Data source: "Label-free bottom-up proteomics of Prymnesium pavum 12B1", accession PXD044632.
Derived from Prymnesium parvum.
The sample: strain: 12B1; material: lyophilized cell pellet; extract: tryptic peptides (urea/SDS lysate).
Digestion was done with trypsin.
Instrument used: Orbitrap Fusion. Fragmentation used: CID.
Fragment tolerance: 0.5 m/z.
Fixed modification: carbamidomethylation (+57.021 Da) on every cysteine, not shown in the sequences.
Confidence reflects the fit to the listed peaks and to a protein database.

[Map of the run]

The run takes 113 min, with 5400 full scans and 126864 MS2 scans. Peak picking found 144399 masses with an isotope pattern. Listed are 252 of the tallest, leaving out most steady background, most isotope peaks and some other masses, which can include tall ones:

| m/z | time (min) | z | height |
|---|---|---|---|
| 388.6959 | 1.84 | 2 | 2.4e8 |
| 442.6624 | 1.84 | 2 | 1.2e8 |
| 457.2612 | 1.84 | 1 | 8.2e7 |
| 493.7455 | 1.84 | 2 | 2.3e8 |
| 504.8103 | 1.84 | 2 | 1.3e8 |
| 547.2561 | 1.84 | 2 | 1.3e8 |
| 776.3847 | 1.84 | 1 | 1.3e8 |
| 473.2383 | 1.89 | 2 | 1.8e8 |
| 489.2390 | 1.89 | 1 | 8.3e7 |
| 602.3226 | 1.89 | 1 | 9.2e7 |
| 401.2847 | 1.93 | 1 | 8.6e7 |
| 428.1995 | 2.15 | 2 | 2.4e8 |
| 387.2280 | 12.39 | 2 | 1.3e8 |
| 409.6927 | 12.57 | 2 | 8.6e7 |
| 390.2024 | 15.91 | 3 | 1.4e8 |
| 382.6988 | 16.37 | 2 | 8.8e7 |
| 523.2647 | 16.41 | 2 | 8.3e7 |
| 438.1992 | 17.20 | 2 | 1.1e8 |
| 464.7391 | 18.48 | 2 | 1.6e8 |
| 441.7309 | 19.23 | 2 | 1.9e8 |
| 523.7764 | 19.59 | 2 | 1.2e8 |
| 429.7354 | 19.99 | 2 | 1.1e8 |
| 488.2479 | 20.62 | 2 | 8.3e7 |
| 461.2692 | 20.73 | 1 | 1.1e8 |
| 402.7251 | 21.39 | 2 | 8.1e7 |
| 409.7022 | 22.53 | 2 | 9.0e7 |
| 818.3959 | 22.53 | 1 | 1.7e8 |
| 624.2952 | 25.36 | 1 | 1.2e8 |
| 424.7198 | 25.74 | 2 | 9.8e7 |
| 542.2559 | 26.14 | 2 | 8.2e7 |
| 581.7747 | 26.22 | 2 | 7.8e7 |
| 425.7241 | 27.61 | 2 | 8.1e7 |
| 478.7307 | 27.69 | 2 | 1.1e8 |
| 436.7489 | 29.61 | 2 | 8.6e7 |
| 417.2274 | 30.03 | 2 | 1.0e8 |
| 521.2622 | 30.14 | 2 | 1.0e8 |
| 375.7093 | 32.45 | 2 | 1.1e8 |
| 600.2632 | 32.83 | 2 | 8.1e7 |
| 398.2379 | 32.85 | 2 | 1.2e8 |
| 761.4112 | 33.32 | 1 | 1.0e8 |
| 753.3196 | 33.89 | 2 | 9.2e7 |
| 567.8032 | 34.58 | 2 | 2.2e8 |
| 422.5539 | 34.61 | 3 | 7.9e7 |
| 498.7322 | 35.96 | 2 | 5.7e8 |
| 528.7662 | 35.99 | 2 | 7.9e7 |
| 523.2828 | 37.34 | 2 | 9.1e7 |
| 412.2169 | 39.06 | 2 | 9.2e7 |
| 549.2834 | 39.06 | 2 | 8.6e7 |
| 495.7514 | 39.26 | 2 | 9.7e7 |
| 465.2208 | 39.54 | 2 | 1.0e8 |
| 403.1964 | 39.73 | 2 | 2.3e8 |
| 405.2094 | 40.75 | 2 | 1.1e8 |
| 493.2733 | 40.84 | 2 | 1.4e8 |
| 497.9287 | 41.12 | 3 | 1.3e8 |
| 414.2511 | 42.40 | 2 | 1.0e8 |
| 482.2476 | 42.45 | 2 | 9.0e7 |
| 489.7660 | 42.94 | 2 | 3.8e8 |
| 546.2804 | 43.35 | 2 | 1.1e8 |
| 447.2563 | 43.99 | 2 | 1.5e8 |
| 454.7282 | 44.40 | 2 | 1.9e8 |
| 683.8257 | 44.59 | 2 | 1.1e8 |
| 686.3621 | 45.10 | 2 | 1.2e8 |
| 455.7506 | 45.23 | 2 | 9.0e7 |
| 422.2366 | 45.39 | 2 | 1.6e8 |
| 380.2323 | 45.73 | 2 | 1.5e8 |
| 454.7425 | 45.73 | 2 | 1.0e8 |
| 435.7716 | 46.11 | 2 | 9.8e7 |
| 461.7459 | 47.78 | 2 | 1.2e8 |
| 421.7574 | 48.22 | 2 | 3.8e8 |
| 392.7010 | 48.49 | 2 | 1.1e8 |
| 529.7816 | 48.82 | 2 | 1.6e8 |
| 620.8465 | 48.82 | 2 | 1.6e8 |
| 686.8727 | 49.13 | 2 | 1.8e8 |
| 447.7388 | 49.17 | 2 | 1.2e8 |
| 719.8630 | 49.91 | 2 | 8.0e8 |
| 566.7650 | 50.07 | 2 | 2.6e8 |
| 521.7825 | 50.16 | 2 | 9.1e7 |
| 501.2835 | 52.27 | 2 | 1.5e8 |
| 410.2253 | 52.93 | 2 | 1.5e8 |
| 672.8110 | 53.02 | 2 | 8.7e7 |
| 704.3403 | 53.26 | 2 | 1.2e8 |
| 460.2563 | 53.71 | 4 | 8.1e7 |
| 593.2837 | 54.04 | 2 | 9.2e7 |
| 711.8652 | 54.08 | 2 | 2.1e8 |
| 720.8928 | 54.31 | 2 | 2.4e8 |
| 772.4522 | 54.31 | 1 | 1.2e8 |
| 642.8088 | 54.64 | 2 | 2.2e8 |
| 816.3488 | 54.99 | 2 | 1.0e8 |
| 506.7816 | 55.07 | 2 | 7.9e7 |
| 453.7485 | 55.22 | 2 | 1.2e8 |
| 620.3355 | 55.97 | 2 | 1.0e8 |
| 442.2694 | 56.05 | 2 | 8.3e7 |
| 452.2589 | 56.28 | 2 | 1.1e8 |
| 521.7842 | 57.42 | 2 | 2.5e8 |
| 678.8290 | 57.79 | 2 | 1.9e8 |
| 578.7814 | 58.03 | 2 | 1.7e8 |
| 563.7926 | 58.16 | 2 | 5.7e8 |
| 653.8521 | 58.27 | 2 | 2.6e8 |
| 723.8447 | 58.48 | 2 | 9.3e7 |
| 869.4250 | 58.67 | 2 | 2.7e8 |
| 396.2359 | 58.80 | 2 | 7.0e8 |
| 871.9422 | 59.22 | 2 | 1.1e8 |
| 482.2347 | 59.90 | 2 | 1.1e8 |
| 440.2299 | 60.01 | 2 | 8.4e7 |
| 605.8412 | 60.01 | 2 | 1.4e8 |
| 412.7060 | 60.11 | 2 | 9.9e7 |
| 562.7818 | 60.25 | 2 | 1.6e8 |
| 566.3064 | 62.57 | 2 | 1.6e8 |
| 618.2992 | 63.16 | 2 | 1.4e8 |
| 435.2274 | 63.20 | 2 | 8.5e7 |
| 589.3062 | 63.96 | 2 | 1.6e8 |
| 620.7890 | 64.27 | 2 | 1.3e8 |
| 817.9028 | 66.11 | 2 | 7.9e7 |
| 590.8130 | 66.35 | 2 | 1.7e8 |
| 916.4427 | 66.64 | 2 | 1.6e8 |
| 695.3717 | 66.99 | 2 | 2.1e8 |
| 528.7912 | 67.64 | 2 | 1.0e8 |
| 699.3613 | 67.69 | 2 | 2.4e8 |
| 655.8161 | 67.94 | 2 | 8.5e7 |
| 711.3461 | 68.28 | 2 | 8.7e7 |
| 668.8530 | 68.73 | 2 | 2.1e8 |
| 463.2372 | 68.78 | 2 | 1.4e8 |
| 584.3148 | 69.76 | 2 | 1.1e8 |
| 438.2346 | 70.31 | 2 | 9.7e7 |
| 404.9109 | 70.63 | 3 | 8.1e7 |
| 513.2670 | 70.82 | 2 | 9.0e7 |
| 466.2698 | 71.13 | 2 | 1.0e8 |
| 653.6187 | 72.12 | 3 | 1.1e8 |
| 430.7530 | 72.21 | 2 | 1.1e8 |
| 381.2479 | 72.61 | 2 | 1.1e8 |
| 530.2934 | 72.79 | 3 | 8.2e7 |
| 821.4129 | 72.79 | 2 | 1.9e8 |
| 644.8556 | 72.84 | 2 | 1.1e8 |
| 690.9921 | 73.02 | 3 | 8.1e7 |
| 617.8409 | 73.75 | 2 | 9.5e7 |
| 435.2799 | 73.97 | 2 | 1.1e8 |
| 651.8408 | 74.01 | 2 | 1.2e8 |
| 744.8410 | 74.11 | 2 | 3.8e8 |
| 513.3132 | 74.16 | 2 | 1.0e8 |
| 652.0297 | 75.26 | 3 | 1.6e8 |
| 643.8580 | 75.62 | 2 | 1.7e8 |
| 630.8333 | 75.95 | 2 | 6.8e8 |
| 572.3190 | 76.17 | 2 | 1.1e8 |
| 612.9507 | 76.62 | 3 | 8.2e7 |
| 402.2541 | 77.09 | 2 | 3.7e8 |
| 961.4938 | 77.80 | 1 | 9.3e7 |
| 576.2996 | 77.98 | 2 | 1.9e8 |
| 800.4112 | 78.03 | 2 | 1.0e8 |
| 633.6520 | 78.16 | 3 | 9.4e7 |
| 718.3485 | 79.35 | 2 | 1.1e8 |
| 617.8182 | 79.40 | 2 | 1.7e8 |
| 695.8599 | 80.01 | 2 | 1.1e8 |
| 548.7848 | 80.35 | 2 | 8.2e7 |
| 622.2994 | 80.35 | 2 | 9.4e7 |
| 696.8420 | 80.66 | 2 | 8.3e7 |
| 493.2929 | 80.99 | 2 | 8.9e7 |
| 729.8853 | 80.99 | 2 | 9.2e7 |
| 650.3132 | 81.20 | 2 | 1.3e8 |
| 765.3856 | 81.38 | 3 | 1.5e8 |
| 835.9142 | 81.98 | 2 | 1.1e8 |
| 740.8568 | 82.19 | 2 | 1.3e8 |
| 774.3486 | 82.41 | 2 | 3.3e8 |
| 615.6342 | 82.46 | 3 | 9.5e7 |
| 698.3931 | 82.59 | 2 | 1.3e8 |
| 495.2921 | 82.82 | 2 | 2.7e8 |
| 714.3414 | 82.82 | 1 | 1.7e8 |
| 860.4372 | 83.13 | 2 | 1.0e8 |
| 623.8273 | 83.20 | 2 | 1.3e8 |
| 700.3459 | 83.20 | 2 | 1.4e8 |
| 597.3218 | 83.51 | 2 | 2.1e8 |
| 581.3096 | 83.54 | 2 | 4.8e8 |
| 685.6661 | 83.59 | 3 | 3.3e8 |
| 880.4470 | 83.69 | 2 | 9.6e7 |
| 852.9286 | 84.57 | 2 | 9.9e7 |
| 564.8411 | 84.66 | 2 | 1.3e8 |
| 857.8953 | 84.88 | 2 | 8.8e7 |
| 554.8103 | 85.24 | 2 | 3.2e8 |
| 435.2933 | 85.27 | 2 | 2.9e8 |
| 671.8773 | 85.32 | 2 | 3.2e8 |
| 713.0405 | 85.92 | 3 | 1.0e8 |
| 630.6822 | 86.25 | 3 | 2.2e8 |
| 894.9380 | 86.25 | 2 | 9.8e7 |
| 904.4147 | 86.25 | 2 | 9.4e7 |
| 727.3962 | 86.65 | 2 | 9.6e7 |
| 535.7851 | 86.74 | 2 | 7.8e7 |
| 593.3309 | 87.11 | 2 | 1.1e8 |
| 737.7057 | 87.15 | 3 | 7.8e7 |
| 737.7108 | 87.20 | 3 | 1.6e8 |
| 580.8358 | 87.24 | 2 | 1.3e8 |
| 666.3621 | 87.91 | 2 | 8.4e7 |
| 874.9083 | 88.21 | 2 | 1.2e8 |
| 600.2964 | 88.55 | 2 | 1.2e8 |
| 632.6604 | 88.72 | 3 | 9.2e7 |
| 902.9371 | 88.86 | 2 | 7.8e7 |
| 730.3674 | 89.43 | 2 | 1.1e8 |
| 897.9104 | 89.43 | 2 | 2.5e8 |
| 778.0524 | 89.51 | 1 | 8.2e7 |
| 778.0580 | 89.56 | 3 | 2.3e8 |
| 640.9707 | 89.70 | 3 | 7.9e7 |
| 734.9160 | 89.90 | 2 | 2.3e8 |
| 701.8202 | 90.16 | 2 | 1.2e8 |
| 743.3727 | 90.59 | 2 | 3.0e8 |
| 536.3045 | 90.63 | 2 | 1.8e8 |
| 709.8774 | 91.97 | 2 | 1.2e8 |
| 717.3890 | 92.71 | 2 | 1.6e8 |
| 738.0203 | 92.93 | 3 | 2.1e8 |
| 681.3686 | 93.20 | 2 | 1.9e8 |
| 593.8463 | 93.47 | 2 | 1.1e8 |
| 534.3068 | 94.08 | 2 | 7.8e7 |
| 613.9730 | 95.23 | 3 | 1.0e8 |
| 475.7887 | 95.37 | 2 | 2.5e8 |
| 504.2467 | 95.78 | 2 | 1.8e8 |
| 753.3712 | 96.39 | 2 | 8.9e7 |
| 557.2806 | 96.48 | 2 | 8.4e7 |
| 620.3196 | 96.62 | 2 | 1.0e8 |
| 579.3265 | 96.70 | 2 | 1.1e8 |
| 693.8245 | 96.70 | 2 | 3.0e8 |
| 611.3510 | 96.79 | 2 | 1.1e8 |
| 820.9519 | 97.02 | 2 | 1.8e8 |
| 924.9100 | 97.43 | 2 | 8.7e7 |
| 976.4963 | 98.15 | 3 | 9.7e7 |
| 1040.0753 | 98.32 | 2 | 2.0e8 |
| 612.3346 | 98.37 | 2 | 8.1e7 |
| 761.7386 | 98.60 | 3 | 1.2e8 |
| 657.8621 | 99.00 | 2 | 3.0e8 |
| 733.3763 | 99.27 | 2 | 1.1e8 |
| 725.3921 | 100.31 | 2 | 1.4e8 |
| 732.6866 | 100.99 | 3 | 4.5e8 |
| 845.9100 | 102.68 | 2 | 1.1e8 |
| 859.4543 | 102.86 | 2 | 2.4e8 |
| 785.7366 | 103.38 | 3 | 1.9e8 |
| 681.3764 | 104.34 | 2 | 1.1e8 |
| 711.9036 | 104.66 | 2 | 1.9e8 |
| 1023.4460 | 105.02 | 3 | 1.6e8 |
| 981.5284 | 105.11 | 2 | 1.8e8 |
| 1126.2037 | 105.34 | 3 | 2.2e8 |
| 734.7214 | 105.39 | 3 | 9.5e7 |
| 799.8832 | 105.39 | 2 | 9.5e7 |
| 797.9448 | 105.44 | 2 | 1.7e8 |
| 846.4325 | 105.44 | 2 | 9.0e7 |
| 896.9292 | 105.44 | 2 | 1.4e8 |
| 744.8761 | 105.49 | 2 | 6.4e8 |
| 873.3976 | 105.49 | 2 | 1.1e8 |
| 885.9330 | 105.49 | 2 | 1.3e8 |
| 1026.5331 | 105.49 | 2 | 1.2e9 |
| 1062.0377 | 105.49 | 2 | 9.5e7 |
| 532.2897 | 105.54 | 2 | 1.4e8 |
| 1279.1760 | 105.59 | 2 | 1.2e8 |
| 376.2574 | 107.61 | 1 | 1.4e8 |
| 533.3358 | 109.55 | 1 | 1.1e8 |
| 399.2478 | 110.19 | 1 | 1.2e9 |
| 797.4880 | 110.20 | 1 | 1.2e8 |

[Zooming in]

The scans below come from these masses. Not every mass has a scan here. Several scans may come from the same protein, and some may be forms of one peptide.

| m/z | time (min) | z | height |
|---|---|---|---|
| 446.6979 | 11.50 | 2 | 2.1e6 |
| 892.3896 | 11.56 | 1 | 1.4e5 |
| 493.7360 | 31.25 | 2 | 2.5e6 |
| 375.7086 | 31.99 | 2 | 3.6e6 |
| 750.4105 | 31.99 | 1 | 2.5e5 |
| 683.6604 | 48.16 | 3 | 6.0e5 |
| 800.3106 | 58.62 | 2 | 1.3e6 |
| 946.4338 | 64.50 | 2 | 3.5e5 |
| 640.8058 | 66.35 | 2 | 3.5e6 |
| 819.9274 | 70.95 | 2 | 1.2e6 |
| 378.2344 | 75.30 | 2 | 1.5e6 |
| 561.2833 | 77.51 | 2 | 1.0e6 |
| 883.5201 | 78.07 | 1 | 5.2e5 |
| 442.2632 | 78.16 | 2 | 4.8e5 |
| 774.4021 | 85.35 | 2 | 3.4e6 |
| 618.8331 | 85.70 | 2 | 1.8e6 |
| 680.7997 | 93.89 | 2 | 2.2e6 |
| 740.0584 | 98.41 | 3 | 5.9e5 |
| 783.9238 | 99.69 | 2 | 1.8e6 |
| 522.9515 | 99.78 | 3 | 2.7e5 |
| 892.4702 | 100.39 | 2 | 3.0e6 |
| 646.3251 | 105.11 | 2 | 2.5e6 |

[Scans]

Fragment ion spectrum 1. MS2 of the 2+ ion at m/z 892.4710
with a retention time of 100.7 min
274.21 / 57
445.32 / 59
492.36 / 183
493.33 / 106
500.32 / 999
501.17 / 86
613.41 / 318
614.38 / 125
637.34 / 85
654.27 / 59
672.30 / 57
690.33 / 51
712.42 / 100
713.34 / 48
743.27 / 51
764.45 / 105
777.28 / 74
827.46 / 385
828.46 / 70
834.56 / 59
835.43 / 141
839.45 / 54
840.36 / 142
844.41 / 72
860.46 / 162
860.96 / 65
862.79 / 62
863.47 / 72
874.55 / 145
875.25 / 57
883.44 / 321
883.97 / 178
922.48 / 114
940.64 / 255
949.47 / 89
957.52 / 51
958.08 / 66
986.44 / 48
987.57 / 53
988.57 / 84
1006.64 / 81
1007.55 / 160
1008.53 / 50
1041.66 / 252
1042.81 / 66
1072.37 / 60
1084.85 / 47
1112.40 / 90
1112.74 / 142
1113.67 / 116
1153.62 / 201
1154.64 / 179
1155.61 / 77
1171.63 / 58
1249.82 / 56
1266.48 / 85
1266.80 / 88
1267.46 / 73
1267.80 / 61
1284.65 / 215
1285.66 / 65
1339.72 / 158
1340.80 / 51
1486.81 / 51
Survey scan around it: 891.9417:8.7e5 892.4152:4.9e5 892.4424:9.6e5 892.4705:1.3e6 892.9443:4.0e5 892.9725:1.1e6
Matches:
  QLEDSVATIDVLPEVR, 99%
From: FMN hydroxy acid dehydrogenase domain-containing protein (AB1Y20_012453, A0AB34ILC0)
Marked peaks: 500.32 [y4]; 827.46 [y7]; 883.44 [prec-H2O++]; 613.41 [y5]; 940.64 [y8]; 1041.66 [y9]; 1284.65 [b12]; 1153.62 [b11-H2O]; 1112.74 [y10]; 614.38 [y5 M+1]; 1113.67 [y10 M+1]; 922.48 [y8-H2O]; 712.42 [y6]; 1266.80 [b12-H2O]; 501.17 [y4 M+1]; 844.41 [b8]; 1042.81 [y9 M+1]; 1285.66 [b12 M+1]; 1072.37 [b10]; 654.27 [b6-H2O]; 1171.63 [b11]; 274.21 [y2]; 672.30 [b6]; 743.27 [b7]; 957.52 [b9]; 713.34 [y6 M+1]

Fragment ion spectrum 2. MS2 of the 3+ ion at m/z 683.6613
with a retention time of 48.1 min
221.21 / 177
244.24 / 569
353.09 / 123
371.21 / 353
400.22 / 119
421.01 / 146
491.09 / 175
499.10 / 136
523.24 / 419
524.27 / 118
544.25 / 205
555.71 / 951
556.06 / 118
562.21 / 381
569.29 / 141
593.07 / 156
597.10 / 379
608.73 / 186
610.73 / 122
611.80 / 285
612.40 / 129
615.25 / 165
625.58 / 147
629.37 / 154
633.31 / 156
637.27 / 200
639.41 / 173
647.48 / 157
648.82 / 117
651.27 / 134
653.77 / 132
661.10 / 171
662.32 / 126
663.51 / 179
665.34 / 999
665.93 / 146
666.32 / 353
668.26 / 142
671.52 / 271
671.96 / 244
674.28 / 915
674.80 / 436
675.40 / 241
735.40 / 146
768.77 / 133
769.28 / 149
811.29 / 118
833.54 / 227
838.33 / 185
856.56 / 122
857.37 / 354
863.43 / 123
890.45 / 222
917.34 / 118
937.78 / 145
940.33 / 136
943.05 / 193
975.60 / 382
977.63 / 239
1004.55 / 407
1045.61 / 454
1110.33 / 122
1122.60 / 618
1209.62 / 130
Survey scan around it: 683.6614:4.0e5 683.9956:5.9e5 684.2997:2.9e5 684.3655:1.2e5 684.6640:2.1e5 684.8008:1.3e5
Matches:
  VGLEDTNKM[Oxidation]PDGTLATNEK, 99%
From: 3-keto-5-aminohexanoate cleavage enzyme (AB1Y20_021751, A0AB34JKC5)
Marked peaks: 1045.61 [y10]; 523.24 [y10++]; 1004.55 [b9]; 975.60 [y18++]; 562.21 [y5]; 597.10 [y11++]; 857.37 [b8]; 675.40 [y6]; 833.54 [y8]; 890.45 [y16++]; 637.27 [b12++]; 943.05 [b18-H2O++]; 608.73 [b11++]; 661.10 [y12++]; 615.25 [b6]; 735.40 [b14-H2O++]; 768.77 [y14++]

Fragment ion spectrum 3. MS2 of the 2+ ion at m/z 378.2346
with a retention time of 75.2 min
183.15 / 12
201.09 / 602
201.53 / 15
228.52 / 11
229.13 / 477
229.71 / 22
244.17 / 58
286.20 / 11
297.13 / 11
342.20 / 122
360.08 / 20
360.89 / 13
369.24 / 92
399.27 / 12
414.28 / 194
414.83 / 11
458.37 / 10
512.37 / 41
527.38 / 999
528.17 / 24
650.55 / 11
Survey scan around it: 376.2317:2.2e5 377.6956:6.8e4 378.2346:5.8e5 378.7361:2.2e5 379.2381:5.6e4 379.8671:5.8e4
Matches:
  DILGLPK, 99%
From: 3-keto-5-aminohexanoate cleavage enzyme (AB1Y20_021751, A0AB34JKC5)
Marked peaks: 527.38 [y5]; 201.09 [a2]; 229.13 [b2]; 414.28 [y4]; 342.20 [b3]; 369.24 [prec-H2O++]; 244.17 [y2]; 512.37 [b5]; 399.27 [b4]

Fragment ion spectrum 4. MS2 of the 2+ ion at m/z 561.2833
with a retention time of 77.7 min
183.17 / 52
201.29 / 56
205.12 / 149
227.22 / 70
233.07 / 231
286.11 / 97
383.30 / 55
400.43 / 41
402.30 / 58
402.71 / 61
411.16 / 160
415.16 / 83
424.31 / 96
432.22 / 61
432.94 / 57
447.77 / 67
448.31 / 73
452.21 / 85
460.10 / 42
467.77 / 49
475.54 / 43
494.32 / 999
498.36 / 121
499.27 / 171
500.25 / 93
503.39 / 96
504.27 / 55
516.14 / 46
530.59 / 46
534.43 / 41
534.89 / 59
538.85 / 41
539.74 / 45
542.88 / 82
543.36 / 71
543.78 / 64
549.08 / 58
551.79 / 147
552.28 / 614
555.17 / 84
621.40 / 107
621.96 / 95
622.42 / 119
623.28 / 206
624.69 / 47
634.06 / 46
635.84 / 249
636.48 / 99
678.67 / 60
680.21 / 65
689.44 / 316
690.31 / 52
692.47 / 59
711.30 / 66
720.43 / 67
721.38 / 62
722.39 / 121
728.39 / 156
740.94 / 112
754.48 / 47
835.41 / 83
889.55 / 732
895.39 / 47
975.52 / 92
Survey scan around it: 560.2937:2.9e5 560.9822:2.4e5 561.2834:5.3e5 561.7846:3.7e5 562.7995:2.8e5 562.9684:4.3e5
Matches:
  TMSIWAEGVK, 99%
From: NADH:ubiquinone oxidoreductase intermediate-associated protein 30 domain-containing protein (AB1Y20_022333, A0AB34JHM6)
Marked peaks: 889.55 [y8]; 552.28 [prec-H2O++]; 689.44 [y6]; 233.07 [b2]; 205.12 [a2]; 503.39 [y5]; 975.52 [b9]; 432.22 [y4]

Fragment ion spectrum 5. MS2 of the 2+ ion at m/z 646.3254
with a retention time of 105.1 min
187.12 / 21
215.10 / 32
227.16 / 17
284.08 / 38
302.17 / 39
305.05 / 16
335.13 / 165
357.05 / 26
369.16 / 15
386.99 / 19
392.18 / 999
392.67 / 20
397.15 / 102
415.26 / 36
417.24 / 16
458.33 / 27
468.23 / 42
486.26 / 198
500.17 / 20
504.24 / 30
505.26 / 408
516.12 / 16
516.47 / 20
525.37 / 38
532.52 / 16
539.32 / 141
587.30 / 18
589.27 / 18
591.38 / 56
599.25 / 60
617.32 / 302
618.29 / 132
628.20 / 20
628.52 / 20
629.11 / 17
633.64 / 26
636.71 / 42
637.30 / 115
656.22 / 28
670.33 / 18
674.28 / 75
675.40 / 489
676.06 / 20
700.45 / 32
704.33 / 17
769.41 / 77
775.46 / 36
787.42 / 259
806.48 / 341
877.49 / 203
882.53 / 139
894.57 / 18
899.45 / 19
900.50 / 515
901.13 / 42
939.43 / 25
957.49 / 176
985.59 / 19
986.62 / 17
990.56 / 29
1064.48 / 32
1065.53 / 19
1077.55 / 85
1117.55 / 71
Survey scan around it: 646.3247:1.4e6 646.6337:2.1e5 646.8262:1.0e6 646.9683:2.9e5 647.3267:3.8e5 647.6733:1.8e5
Matches:
  DVSLAMGLLGCR, 99%
From: FMN hydroxy acid dehydrogenase domain-containing protein (AB1Y20_012453, A0AB34ILC0)
Marked peaks: 392.18 [y3]; 900.50 [b9]; 675.40 [y6]; 505.26 [y4]; 806.48 [y7]; 617.32 [b6]; 787.42 [b8]; 877.49 [y8]; 486.26 [b5]; 957.49 [b10]; 335.13 [y2]; 539.32 [y10++]; 882.53 [b9-H2O]; 618.29 [y5]; 637.30 [prec-H2O++]; 397.15 [b4-H2O]; 1077.55 [y10]; 769.41 [b8-H2O]; 674.28 [b7]; 1117.55 [b11]; 599.25 [b6-H2O]; 468.23 [b5-H2O]; 302.17 [b3]; 284.08 [b3-H2O]; 415.26 [b4]; 215.10 [b2]; 990.56 [y9]; 656.22 [b7-H2O]; 458.33 [a5]; 939.43 [b10-H2O]; 187.12 [a2]

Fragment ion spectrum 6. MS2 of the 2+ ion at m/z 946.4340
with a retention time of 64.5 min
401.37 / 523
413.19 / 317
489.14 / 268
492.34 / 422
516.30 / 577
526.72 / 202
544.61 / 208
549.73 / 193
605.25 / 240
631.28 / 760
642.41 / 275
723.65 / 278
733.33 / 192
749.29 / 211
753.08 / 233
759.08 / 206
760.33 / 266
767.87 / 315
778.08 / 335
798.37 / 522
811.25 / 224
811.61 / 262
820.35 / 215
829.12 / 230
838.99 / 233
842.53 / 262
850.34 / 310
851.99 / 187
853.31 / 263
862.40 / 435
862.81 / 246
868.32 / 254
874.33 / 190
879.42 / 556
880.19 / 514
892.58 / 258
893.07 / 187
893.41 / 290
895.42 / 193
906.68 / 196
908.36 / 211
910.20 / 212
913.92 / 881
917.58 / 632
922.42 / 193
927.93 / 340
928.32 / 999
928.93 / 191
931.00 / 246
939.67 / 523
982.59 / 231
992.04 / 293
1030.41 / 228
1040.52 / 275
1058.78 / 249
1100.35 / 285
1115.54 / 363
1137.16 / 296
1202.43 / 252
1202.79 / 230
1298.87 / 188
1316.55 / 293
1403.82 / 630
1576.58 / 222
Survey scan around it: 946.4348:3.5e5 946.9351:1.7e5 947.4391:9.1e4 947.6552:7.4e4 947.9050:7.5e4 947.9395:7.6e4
Matches:
  GGTAAMSNSGPVGAELEESK, 99%
From: Eukaryotic translation initiation factor 2A (AB1Y20_017683, A0AB34JLY2)
Marked peaks: 1403.82 [y14]; 862.40 [y8]; 492.34 [y4]; 1115.54 [y11]; 767.87 [y15++]; 1316.55 [y13]; 1040.52 [y10-H2O]; 489.14 [b6]; 760.33 [b9-NH3]; 1202.43 [y12]; 605.25 [y5]; 838.99 [y17++]; 1030.41 [b12]; 749.29 [a9]

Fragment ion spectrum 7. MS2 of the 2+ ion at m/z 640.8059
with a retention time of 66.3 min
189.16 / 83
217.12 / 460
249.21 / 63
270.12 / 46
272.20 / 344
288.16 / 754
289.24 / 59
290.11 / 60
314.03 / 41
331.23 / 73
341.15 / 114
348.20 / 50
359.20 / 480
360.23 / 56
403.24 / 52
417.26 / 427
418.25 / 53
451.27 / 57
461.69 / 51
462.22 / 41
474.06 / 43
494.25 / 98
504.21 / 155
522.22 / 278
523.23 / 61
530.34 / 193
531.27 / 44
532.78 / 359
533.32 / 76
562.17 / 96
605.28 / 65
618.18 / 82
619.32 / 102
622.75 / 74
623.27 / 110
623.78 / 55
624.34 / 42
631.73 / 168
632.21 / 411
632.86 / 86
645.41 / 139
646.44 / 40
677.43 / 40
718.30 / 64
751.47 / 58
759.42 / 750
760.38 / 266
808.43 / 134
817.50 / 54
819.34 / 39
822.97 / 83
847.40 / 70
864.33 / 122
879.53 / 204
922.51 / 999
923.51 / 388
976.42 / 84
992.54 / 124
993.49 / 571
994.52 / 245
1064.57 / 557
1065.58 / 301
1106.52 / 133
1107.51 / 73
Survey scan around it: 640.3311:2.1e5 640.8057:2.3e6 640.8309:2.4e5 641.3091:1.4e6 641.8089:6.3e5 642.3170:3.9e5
Matches:
  SEAAYNDLELR, 99%
From: FMN hydroxy acid dehydrogenase domain-containing protein (AB1Y20_012453, A0AB34ILC0)
Marked peaks: 922.51 [y7]; 288.16 [b3 or y2]; 759.42 [y6]; 993.49 [y8]; 1064.57 [y9]; 359.20 [b4]; 217.12 [b2]; 417.26 [y3]; 632.21 [prec-H2O++]; 923.51 [y7 M+1]; 532.78 [y9++]; 1065.58 [y9 M+1]; 522.22 [b5]; 760.38 [y6 M+1]; 994.52 [y8 M+1]; 530.34 [y4]; 504.21 [b5-H2O]; 645.41 [y5]; 1106.52 [b10]; 864.33 [b8]; 341.15 [b4-H2O]; 619.32 [b6-NH3]; 494.25 [a5]; 976.42 [b9-NH3]; 189.16 [a2]; 618.18 [b6-H2O]; 1107.51 [b10 M+1]; 331.23 [a4]; 847.40 [b8-NH3]; 523.23 [b5 M+1]; 360.23 [b4 M+1]; 418.25 [y3 M+1]; 461.69 [y7++]; 270.12 [b3-H2O]; 531.27 [y4 M+1]; 646.44 [y5 M+1]

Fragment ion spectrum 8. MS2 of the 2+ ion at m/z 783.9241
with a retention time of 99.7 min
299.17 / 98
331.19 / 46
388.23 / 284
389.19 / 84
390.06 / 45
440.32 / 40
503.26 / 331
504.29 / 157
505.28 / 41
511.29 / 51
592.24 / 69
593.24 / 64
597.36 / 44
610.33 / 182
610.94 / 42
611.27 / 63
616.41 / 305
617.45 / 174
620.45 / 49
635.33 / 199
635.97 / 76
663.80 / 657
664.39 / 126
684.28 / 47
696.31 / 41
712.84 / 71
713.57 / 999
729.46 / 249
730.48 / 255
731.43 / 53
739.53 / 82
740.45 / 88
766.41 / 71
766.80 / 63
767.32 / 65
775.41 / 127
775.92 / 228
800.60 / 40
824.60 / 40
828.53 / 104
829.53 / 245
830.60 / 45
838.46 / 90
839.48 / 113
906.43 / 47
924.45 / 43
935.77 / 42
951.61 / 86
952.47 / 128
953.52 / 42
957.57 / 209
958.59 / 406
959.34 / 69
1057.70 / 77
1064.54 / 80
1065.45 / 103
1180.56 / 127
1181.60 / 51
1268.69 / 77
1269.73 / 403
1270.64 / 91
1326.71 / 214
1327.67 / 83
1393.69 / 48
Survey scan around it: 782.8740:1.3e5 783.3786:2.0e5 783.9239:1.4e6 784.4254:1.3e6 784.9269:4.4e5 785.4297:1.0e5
Matches:
  AAVGPDVEVILDGGVR, 99%
From: FMN hydroxy acid dehydrogenase domain-containing protein (AB1Y20_012453, A0AB34ILC0)
Marked peaks: 663.80 [y13++]; 503.26 [y5]; 616.41 [y6]; 388.23 [y4]; 729.46 [y7]; 957.57 [y9]; 635.33 [y12++]; 610.33 [b7]; 828.53 [y8]; 299.17 [b4]; 838.46 [b9]; 951.61 [b10]; 389.19 [y4 M+1]; 739.53 [b8 or y15-H2O++]; 1064.54 [b11]; 1268.69 [y12]; 712.84 [y14++]; 592.24 [b7-H2O]; 511.29 [b6]; 331.19 [y3]

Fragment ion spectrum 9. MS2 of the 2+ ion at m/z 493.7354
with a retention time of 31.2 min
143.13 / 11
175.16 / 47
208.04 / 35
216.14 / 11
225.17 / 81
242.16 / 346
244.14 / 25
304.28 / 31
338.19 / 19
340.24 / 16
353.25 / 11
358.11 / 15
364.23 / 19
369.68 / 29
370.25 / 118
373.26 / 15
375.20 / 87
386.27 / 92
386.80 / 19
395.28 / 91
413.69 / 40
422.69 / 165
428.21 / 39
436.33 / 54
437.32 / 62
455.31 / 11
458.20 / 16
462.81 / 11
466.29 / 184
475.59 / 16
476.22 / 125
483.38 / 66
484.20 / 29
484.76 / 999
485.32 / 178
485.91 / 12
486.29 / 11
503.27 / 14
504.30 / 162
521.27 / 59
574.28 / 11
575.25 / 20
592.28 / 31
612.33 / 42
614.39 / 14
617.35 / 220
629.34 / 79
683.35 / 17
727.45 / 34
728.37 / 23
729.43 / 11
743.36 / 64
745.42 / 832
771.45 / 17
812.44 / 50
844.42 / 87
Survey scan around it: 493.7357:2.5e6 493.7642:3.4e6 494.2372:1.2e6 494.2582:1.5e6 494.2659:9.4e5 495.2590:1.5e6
Matches:
  AATNYAGYR, 99%
From: NADH:ubiquinone oxidoreductase intermediate-associated protein 30 domain-containing protein (AB1Y20_022333, A0AB34JHM6)
Marked peaks: 484.76 [prec-H2O++]; 466.29 [y4]; 422.69 [y7++]; 504.30 [b5-NH3]; 395.28 [y3]; 844.42 [y7]; 629.34 [y5]; 743.36 [y6]; 521.27 [b5]; 812.44 [b8]; 175.16 [y1]; 612.33 [y5-NH3]; 413.69 [y7-H2O++]; 592.28 [b6]; 244.14 [b3]

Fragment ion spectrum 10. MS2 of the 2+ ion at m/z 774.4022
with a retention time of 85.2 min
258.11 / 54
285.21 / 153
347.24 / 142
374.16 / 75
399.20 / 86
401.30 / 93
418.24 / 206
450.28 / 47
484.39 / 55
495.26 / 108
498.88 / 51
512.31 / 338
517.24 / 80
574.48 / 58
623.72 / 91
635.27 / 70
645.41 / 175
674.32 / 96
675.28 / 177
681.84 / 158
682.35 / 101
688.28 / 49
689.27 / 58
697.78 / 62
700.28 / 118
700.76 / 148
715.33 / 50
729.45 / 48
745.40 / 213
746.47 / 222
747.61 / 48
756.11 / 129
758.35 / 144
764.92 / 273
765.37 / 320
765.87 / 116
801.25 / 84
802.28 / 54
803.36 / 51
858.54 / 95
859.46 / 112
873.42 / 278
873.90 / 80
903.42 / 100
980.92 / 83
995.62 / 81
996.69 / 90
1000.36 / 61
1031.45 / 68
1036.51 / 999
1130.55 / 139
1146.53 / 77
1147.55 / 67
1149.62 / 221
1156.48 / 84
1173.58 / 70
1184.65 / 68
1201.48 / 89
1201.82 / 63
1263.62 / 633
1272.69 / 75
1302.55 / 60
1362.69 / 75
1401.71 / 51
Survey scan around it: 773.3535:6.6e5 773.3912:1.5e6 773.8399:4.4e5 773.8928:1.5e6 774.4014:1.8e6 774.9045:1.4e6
Matches:
  NAVNIYDLQVAAEK, 99%
From: FMN hydroxy acid dehydrogenase domain-containing protein (AB1Y20_012453, A0AB34ILC0)
Marked peaks: 1036.51 [y9]; 1263.62 [y11]; 512.31 [b5]; 765.37 [prec-H2O++]; 873.42 [y8]; 1149.62 [y10]; 418.24 [y4]; 675.28 [b6]; 645.41 [y6]; 681.84 [y12++]; 285.21 [b3]; 758.35 [y7]; 347.24 [y3]; 1130.55 [b10]; 495.26 [b5-NH3]; 903.42 [b8]; 1201.48 [b11]; 399.20 [b4]; 517.24 [y5]; 1272.69 [b12]; 1362.69 [y12]; 1173.58 [a11]; 1184.65 [b11-NH3]; 1031.45 [b9]; 484.39 [a5]; 258.11 [y2-H2O]; 1401.71 [b13]

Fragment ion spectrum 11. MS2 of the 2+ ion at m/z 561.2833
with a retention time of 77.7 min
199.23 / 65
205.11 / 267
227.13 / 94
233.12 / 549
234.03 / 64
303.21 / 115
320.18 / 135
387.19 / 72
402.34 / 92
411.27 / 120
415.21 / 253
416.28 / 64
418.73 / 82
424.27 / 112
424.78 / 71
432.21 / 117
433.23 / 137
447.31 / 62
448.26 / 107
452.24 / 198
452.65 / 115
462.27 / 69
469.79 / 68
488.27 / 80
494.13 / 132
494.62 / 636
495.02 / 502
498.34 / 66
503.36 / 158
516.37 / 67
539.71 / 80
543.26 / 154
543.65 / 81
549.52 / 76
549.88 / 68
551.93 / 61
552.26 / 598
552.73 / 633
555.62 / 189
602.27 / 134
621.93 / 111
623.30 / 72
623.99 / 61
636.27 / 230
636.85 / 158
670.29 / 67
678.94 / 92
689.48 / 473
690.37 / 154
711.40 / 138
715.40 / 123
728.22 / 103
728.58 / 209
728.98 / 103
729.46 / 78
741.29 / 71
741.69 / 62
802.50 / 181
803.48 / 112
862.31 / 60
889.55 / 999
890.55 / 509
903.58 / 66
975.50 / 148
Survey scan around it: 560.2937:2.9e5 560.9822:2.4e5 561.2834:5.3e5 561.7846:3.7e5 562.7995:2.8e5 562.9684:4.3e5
The same precursor as scan 4 and at about the same time. Recurring here: scan 4's b2, b9, y4, y5, y6 and y8.
Matches:
  TMSIWAEGVK, 99%
From: NADH:ubiquinone oxidoreductase intermediate-associated protein 30 domain-containing protein (AB1Y20_022333, A0AB34JHM6)
Marked peaks: 889.55 [y8]; 552.73 [prec-H2O++]; 233.12 [b2]; 890.55 [y8 M+1]; 689.48 [y6]; 205.11 [a2]; 415.21 [b4-H2O]; 802.50 [y7]; 503.36 [y5]; 975.50 [b9]; 433.23 [b4]; 320.18 [b3]; 432.21 [y4]; 303.21 [y3]; 803.48 [y7 M+1]

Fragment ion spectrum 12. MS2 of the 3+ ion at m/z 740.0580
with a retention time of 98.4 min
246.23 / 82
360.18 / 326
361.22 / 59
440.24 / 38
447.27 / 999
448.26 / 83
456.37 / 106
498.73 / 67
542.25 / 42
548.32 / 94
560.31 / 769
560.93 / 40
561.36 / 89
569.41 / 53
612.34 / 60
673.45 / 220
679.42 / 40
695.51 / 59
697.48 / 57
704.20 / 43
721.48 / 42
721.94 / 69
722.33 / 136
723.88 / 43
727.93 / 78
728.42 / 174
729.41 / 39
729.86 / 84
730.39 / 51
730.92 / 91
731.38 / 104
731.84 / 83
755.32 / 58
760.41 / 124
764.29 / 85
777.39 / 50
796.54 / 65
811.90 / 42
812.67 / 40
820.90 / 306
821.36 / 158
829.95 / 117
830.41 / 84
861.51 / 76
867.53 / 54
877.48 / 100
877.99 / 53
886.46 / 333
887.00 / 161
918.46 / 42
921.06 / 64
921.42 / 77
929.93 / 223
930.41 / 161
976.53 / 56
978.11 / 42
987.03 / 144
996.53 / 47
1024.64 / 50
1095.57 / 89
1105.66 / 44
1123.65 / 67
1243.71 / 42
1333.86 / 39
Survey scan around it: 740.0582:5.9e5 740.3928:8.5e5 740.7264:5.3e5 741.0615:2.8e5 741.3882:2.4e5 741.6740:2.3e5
Matches:
  ETGIKPQIEVFDTSILSNAR, 99%
From: 3-keto-5-aminohexanoate cleavage enzyme (AB1Y20_021751, A0AB34JKC5)
Marked peaks: 447.27 [y4]; 560.31 [y5]; 886.46 [b16++]; 360.18 [y3]; 820.90 [b15-H2O++]; 929.93 [b17++]; 673.45 [y6]; 987.03 [b18++]; 760.41 [y7]; 829.95 [b15++]; 877.48 [b16-H2O++]; 548.32 [b10++]; 1095.57 [b10]; 764.29 [b14-H2O++]; 729.86 [b13++]; 448.26 [y4 M+1]; 246.23 [y2]; 861.51 [y8]; 1123.65 [y10]; 498.73 [b9++]; 921.06 [b17-H2O++]; 361.22 [y3 M+1]; 976.53 [y9]; 867.53 [b8]; 996.53 [b9]; 723.88 [y13-H2O++]; 978.11 [b18-H2O++]; 542.25 [y5-H2O]; 679.42 [b12++]

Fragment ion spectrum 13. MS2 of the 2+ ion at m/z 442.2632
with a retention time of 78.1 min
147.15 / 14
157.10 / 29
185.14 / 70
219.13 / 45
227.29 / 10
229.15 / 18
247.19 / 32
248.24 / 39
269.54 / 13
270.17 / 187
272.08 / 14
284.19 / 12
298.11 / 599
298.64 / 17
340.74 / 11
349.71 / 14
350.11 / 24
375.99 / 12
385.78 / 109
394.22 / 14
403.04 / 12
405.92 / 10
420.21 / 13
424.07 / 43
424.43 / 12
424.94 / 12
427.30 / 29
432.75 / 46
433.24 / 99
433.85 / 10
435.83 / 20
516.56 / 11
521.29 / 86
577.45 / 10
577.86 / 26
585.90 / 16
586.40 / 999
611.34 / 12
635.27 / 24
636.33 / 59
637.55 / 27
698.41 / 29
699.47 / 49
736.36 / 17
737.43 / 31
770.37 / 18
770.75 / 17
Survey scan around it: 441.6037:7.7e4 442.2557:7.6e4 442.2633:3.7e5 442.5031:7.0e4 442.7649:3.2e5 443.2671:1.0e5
Matches:
  [Acetyl]-AAIPQLTK, 99%
From: 3-keto-5-aminohexanoate cleavage enzyme (AB1Y20_021751, A0AB34JKC5)
Marked peaks: 586.40 [y5]; 298.11 [b3]; 270.17 [a3]; 385.78 [y7++]; 433.24 [prec-H2O++]; 185.14 [b2]; 636.33 [b6]; 699.47 [y6]; 248.24 [y2]; 737.43 [b7]; 157.10 [a2]

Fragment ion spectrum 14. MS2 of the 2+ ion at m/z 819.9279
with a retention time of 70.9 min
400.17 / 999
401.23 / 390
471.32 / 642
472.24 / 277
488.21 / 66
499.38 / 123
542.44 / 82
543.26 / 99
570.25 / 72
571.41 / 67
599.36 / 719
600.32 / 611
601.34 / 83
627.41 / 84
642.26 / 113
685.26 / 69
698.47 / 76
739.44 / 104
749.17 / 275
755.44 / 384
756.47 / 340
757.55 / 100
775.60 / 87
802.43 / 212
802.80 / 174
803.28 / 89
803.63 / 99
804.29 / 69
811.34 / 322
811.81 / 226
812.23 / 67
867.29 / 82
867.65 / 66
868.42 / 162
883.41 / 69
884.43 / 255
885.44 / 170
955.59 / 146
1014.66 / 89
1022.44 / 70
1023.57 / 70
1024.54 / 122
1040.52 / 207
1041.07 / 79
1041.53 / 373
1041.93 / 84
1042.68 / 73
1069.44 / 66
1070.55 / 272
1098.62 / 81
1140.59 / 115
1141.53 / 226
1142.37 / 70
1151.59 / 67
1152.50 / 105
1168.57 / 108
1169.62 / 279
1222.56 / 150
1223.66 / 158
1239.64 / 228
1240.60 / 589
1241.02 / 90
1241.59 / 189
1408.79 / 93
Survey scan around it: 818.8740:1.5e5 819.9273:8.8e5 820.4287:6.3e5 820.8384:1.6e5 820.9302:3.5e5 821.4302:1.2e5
Matches:
  SLANLADAQGVGAAPAGR, 99%
From: Eukaryotic translation initiation factor 2A (AB1Y20_017683, A0AB34JLY2)
Marked peaks: 400.17 [y4]; 599.36 [y7]; 471.32 [y5]; 755.44 [y9]; 811.34 [prec-H2O++]; 472.24 [y5 M+1]; 884.43 [b9]; 1239.64 [b14]; 1040.52 [b11]; 885.44 [b9 M+1]; 1222.56 [b14-NH3]; 499.38 [b5]; 1140.59 [y13]; 1168.57 [b13]; 739.44 [b8-NH3]; 627.41 [y14++]; 542.44 [y6 or a6]; 698.47 [y8]; 570.25 [b6]; 1022.44 [b11-H2O]; 883.41 [y10]; 685.26 [b7]; 1151.59 [b13-NH3]

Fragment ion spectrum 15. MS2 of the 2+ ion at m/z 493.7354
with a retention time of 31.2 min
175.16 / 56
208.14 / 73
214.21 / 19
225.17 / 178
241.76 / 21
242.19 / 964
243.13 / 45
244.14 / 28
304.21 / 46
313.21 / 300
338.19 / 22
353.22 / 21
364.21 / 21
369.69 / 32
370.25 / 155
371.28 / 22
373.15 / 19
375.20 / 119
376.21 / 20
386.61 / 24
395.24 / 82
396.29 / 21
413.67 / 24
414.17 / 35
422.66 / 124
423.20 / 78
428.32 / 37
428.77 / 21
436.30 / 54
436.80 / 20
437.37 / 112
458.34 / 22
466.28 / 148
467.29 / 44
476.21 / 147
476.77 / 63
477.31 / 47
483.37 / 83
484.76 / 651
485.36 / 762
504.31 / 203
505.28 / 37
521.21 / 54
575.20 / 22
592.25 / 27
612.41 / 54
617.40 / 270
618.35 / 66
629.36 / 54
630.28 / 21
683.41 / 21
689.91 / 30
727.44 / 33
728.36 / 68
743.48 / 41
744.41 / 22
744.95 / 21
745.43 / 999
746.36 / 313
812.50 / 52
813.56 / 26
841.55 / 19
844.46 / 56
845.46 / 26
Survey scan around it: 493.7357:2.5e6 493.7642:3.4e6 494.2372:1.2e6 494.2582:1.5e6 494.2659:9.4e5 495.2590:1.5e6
The same precursor as scan 9 and at about the same time. The peaks in common include that scan's b8, y1, y3, y4, y5, y6, y7 and y7++.
Matches:
  AATNYAGYR, 99%
From: NADH:ubiquinone oxidoreductase intermediate-associated protein 30 domain-containing protein (AB1Y20_022333, A0AB34JHM6)
Marked peaks: 484.76 [prec-H2O++]; 504.31 [b5-NH3]; 466.28 [y4]; 422.66 [y7++]; 395.24 [y3]; 175.16 [y1]; 844.46 [y7]; 629.36 [y5]; 521.21 [b5]; 612.41 [y5-NH3]; 812.50 [b8]; 467.29 [y4 M+1]; 743.48 [y6]; 505.28 [b5-NH3 M+1]; 592.25 [b6]; 813.56 [b8 M+1]; 845.46 [y7 M+1]; 338.19 [y2]; 744.41 [y6 M+1]; 575.20 [b6-NH3]; 630.28 [y5 M+1]; 396.29 [y3 M+1]

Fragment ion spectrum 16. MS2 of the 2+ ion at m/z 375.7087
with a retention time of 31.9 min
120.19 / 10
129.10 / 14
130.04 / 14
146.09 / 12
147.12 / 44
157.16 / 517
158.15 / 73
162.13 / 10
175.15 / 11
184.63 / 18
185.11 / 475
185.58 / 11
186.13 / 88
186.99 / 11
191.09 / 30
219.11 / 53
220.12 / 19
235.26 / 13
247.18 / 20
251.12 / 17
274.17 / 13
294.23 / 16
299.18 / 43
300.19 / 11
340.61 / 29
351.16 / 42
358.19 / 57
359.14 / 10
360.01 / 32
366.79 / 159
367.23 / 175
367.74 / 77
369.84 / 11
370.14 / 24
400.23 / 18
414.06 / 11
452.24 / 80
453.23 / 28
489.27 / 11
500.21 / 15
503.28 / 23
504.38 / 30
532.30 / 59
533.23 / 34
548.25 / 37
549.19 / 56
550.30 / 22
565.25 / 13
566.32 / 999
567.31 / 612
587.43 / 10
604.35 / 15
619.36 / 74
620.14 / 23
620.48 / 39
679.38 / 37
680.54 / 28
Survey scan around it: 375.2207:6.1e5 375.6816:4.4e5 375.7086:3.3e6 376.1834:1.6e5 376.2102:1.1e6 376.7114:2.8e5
Matches:
  ALNTGFK, 99%
From: FMN hydroxy acid dehydrogenase domain-containing protein (AB1Y20_012453, A0AB34ILC0)
Marked peaks: 566.32 [y5]; 157.16 [a2]; 185.11 [b2]; 366.79 [prec-H2O++]; 452.24 [y4]; 549.19 [y5-NH3]; 147.12 [y1]; 299.18 [b3]; 351.16 [y3]; 548.25 [y5-H2O]; 679.38 [y6]; 453.23 [y4 M+1]; 550.30 [y5-NH3 M+1]

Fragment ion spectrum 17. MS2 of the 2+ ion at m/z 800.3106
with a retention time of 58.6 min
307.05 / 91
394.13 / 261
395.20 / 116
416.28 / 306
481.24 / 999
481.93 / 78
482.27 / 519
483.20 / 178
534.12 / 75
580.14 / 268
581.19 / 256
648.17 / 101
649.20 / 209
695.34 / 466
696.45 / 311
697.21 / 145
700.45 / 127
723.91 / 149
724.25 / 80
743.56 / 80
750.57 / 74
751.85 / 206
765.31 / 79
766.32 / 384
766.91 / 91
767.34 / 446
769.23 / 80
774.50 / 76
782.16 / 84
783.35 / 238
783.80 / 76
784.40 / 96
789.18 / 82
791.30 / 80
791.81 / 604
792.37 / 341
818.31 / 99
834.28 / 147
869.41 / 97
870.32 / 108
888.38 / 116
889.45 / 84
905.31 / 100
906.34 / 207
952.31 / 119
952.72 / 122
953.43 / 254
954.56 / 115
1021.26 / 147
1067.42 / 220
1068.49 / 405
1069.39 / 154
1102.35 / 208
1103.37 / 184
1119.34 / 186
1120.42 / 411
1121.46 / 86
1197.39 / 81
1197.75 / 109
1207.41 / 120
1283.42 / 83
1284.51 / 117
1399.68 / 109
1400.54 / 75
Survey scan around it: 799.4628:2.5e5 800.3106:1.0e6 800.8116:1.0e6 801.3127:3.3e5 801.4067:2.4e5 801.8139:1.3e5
Matches:
  NSDSEDWADVSSCK, 99%
From: NADH:ubiquinone oxidoreductase intermediate-associated protein 30 domain-containing protein (AB1Y20_022333, A0AB34JHM6)
Marked peaks: 481.24 [y4]; 695.34 [y6]; 766.32 [y7]; 580.14 [y5]; 394.13 [y3]; 1067.42 [y9]; 1102.35 [b10-NH3]; 1119.34 [b10]; 1103.37 [b10-NH3 M+1]; 834.28 [b7]; 952.31 [y8]; 888.38 [b8-NH3]; 648.17 [b6]; 905.31 [b8]; 307.05 [y2]; 889.45 [b8-NH3 M+1]; 1283.42 [y11]; 743.56 [y13++]; 791.30 [prec-H2O++]; 534.12 [y9++]

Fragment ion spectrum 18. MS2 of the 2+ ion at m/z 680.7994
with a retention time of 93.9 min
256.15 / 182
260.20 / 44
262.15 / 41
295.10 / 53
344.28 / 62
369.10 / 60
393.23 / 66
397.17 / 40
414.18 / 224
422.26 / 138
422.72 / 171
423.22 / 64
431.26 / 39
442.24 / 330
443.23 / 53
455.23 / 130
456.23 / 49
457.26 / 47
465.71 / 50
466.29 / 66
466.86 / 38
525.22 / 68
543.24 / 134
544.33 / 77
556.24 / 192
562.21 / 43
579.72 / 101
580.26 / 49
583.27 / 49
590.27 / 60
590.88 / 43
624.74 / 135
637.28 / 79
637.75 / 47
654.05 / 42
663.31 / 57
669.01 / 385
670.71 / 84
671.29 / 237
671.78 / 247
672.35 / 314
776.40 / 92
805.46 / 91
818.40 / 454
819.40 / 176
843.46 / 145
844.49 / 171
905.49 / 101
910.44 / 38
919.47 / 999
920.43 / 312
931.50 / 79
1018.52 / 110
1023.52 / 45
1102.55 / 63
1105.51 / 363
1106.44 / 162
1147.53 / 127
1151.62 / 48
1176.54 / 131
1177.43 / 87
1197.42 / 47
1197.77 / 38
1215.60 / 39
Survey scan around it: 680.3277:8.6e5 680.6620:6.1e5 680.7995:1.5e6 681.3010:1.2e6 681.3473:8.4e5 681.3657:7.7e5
Matches:
  SPAWTFDYMSR, 99%
From: FMN hydroxy acid dehydrogenase domain-containing protein (AB1Y20_012453, A0AB34ILC0)
Marked peaks: 919.47 [y7]; 818.40 [y6]; 1105.51 [y8]; 442.24 [b4]; 920.43 [y7 M+1]; 671.78 [prec-H2O++]; 671.29 [y5]; 414.18 [a4]; 556.24 [y4]; 256.15 [b3]; 819.40 [y6 M+1]; 1106.44 [y8 M+1]; 543.24 [b5]; 1176.54 [y9]; 805.46 [b7]; 1177.43 [y9 M+1]; 637.28 [y10++]; 525.22 [b5-H2O]; 393.23 [y3]; 443.23 [b4 M+1]; 262.15 [y2]

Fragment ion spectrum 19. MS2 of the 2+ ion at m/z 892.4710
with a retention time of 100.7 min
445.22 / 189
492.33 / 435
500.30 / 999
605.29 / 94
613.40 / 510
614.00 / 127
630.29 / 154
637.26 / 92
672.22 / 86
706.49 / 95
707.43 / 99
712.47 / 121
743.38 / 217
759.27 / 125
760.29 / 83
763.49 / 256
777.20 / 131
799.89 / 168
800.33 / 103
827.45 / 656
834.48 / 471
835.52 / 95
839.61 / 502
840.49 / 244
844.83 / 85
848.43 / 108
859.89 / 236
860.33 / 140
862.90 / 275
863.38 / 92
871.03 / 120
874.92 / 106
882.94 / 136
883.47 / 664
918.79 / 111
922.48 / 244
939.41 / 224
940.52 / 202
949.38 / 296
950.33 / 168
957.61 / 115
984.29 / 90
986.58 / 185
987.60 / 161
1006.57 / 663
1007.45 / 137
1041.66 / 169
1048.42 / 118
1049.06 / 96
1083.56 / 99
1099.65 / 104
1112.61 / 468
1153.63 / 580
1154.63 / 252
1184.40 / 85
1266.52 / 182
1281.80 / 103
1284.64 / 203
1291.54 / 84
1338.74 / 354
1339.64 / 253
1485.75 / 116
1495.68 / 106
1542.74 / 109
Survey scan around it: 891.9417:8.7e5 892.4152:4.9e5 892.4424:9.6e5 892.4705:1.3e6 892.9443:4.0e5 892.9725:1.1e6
The same precursor as scan 1 and at about the same time. The peaks in common include that scan's b12, y4, y5, y6, y7, y8, y9 and y10.
Matches:
  QLEDSVATIDVLPEVR, 99%
From: FMN hydroxy acid dehydrogenase domain-containing protein (AB1Y20_012453, A0AB34ILC0)
Marked peaks: 500.30 [y4]; 883.47 [prec-H2O++]; 827.45 [y7]; 1153.63 [b11-H2O]; 613.40 [y5]; 1112.61 [y10]; 1154.63 [b11-H2O M+1]; 922.48 [y8-H2O]; 939.41 [b9-H2O]; 743.38 [b7]; 1284.64 [b12]; 940.52 [y8]; 1041.66 [y9]; 712.47 [y6]; 957.61 [b9]; 1542.74 [y14]; 707.43 [y13++]; 672.22 [b6]

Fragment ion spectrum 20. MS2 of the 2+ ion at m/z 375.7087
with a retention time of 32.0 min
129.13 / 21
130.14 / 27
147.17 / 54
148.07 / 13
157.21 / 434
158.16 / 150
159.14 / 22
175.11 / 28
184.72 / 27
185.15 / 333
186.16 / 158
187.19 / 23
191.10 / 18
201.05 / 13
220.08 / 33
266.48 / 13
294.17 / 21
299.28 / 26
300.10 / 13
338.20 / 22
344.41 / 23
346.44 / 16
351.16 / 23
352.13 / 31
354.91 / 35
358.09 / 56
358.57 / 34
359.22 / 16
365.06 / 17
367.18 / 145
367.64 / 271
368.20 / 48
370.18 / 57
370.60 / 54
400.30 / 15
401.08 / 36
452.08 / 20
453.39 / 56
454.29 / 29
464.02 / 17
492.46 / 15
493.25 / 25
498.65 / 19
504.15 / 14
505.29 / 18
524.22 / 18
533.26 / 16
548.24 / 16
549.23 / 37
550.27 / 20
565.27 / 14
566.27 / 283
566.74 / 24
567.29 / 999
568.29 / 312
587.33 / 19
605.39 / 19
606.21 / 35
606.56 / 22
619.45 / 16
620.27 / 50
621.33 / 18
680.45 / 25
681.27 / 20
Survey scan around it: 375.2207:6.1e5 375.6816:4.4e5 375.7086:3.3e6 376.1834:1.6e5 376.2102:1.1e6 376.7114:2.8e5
The same precursor as scan 16 and at about the same time. Shared peaks include scan 16's b2, b3, y1, y3 and y5.
Matches:
  ALNTGFK, 98%
From: FMN hydroxy acid dehydrogenase domain-containing protein (AB1Y20_012453, A0AB34ILC0)
Marked peaks: 157.21 [a2]; 185.15 [b2]; 566.27 [y5]; 367.64 [prec-NH3++]; 147.17 [y1]; 549.23 [y5-NH3]; 130.14 [y1-NH3]; 299.28 [b3]; 351.16 [y3]; 294.17 [y2]; 129.13 [y1-H2O]

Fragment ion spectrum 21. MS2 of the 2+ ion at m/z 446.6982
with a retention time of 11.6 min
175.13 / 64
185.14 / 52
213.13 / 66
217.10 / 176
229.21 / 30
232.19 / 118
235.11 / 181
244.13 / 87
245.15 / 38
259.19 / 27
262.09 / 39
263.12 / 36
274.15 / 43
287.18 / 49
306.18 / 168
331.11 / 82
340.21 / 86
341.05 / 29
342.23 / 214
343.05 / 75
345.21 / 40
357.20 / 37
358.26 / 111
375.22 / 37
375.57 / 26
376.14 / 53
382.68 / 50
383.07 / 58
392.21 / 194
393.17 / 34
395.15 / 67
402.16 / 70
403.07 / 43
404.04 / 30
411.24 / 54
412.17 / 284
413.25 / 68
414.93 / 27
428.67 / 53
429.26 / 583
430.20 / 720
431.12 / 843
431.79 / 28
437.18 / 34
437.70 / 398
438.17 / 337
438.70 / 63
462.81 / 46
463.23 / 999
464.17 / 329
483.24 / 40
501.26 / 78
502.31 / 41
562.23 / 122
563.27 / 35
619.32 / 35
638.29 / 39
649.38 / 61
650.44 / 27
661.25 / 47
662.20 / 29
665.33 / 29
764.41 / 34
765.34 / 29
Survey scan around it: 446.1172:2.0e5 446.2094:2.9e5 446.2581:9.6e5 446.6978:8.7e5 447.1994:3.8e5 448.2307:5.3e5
Matches:
  GADSVACGR, 99%
From: FMN hydroxy acid dehydrogenase domain-containing protein (AB1Y20_012453, A0AB34ILC0)
Marked peaks: 463.23 [y4]; 430.20 [b5]; 437.70 [prec-H2O++]; 464.17 [y4 M+1]; 412.17 [b5-H2O]; 392.21 [y3]; 562.23 [y5]; 232.19 [y2]; 244.13 [b3]; 331.11 [b4]; 501.26 [b6]; 413.25 [b5-H2O M+1]; 175.13 [y1]; 649.38 [y6]; 661.25 [b7]; 483.24 [b6-H2O]; 375.22 [y3-NH3]; 563.27 [y5 M+1]; 393.17 [y3 M+1]; 764.41 [y7]; 650.44 [y6 M+1]

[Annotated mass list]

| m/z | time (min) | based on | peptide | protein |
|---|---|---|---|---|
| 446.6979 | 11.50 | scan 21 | GADSVACGR | FMN hydroxy acid dehydrogenase domain-containing protein (A0AB34ILC0) |
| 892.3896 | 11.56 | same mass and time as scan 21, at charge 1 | GADSVACGR | FMN hydroxy acid dehydrogenase domain-containing protein (A0AB34ILC0) |
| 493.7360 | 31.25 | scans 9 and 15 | AATNYAGYR | NADH:ubiquinone oxidoreductase intermediate-associated protein 30 domain-containing protein (A0AB34JHM6) |
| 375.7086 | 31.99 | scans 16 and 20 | ALNTGFK | FMN hydroxy acid dehydrogenase domain-containing protein (A0AB34ILC0) |
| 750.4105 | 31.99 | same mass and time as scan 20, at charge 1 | ALNTGFK | FMN hydroxy acid dehydrogenase domain-containing protein (A0AB34ILC0) |
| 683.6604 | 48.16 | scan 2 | VGLEDTNKM[Oxidation]PDGTLATNEK | 3-keto-5-aminohexanoate cleavage enzyme (A0AB34JKC5) |
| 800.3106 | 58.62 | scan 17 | NSDSEDWADVSSCK | NADH:ubiquinone oxidoreductase intermediate-associated protein 30 domain-containing protein (A0AB34JHM6) |
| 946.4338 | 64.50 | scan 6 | GGTAAMSNSGPVGAELEESK | Eukaryotic translation initiation factor 2A (A0AB34JLY2) |
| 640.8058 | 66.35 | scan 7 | SEAAYNDLELR | FMN hydroxy acid dehydrogenase domain-containing protein (A0AB34ILC0) |
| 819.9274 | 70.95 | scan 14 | SLANLADAQGVGAAPAGR | Eukaryotic translation initiation factor 2A (A0AB34JLY2) |
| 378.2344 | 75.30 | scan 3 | DILGLPK | 3-keto-5-aminohexanoate cleavage enzyme (A0AB34JKC5) |
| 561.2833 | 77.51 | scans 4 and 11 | TMSIWAEGVK | NADH:ubiquinone oxidoreductase intermediate-associated protein 30 domain-containing protein (A0AB34JHM6) |
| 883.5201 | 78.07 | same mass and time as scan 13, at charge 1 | [Acetyl]-AAIPQLTK | 3-keto-5-aminohexanoate cleavage enzyme (A0AB34JKC5) |
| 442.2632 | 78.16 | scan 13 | [Acetyl]-AAIPQLTK | 3-keto-5-aminohexanoate cleavage enzyme (A0AB34JKC5) |
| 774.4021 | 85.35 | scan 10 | NAVNIYDLQVAAEK | FMN hydroxy acid dehydrogenase domain-containing protein (A0AB34ILC0) |
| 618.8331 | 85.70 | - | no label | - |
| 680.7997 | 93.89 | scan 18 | SPAWTFDYMSR | FMN hydroxy acid dehydrogenase domain-containing protein (A0AB34ILC0) |
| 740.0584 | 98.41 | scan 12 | ETGIKPQIEVFDTSILSNAR | 3-keto-5-aminohexanoate cleavage enzyme (A0AB34JKC5) |
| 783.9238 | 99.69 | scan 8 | AAVGPDVEVILDGGVR | FMN hydroxy acid dehydrogenase domain-containing protein (A0AB34ILC0) |
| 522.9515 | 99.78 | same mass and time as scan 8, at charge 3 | AAVGPDVEVILDGGVR | FMN hydroxy acid dehydrogenase domain-containing protein (A0AB34ILC0) |
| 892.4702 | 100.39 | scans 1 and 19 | QLEDSVATIDVLPEVR | FMN hydroxy acid dehydrogenase domain-containing protein (A0AB34ILC0) |
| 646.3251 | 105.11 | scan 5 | DVSLAMGLLGCR | FMN hydroxy acid dehydrogenase domain-containing protein (A0AB34ILC0) |

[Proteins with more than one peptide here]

- Scans 1, 5, 7, 8, 10, 16, 18, 19, 20 and 21: 8 peptides of FMN hydroxy acid dehydrogenase domain-containing protein (AB1Y20_012453, A0AB34ILC0). These scans cover residues 131-144, 167-177, 321-331, 393-399, 410-441, 453-461 and 485-496 of its 538 residues.
- Scans 2, 3, 12 and 13: 4 peptides of 3-keto-5-aminohexanoate cleavage enzyme (AB1Y20_021751, A0AB34JKC5). These scans cover residues 2-9, 145-164, 233-251 and 275-281 of its 314 residues.
- Scans 4, 9, 11, 15 and 17: 3 peptides of NADH:ubiquinone oxidoreductase intermediate-associated protein 30 domain-containing protein (AB1Y20_022333, A0AB34JHM6). These scans cover residues 85-98, 106-114 and 186-195 of its 210 residues.
- Scans 6 and 14: 2 peptides of Eukaryotic translation initiation factor 2A (AB1Y20_017683, A0AB34JLY2). These scans cover residues 457-474 and 486-505 of its 613 residues.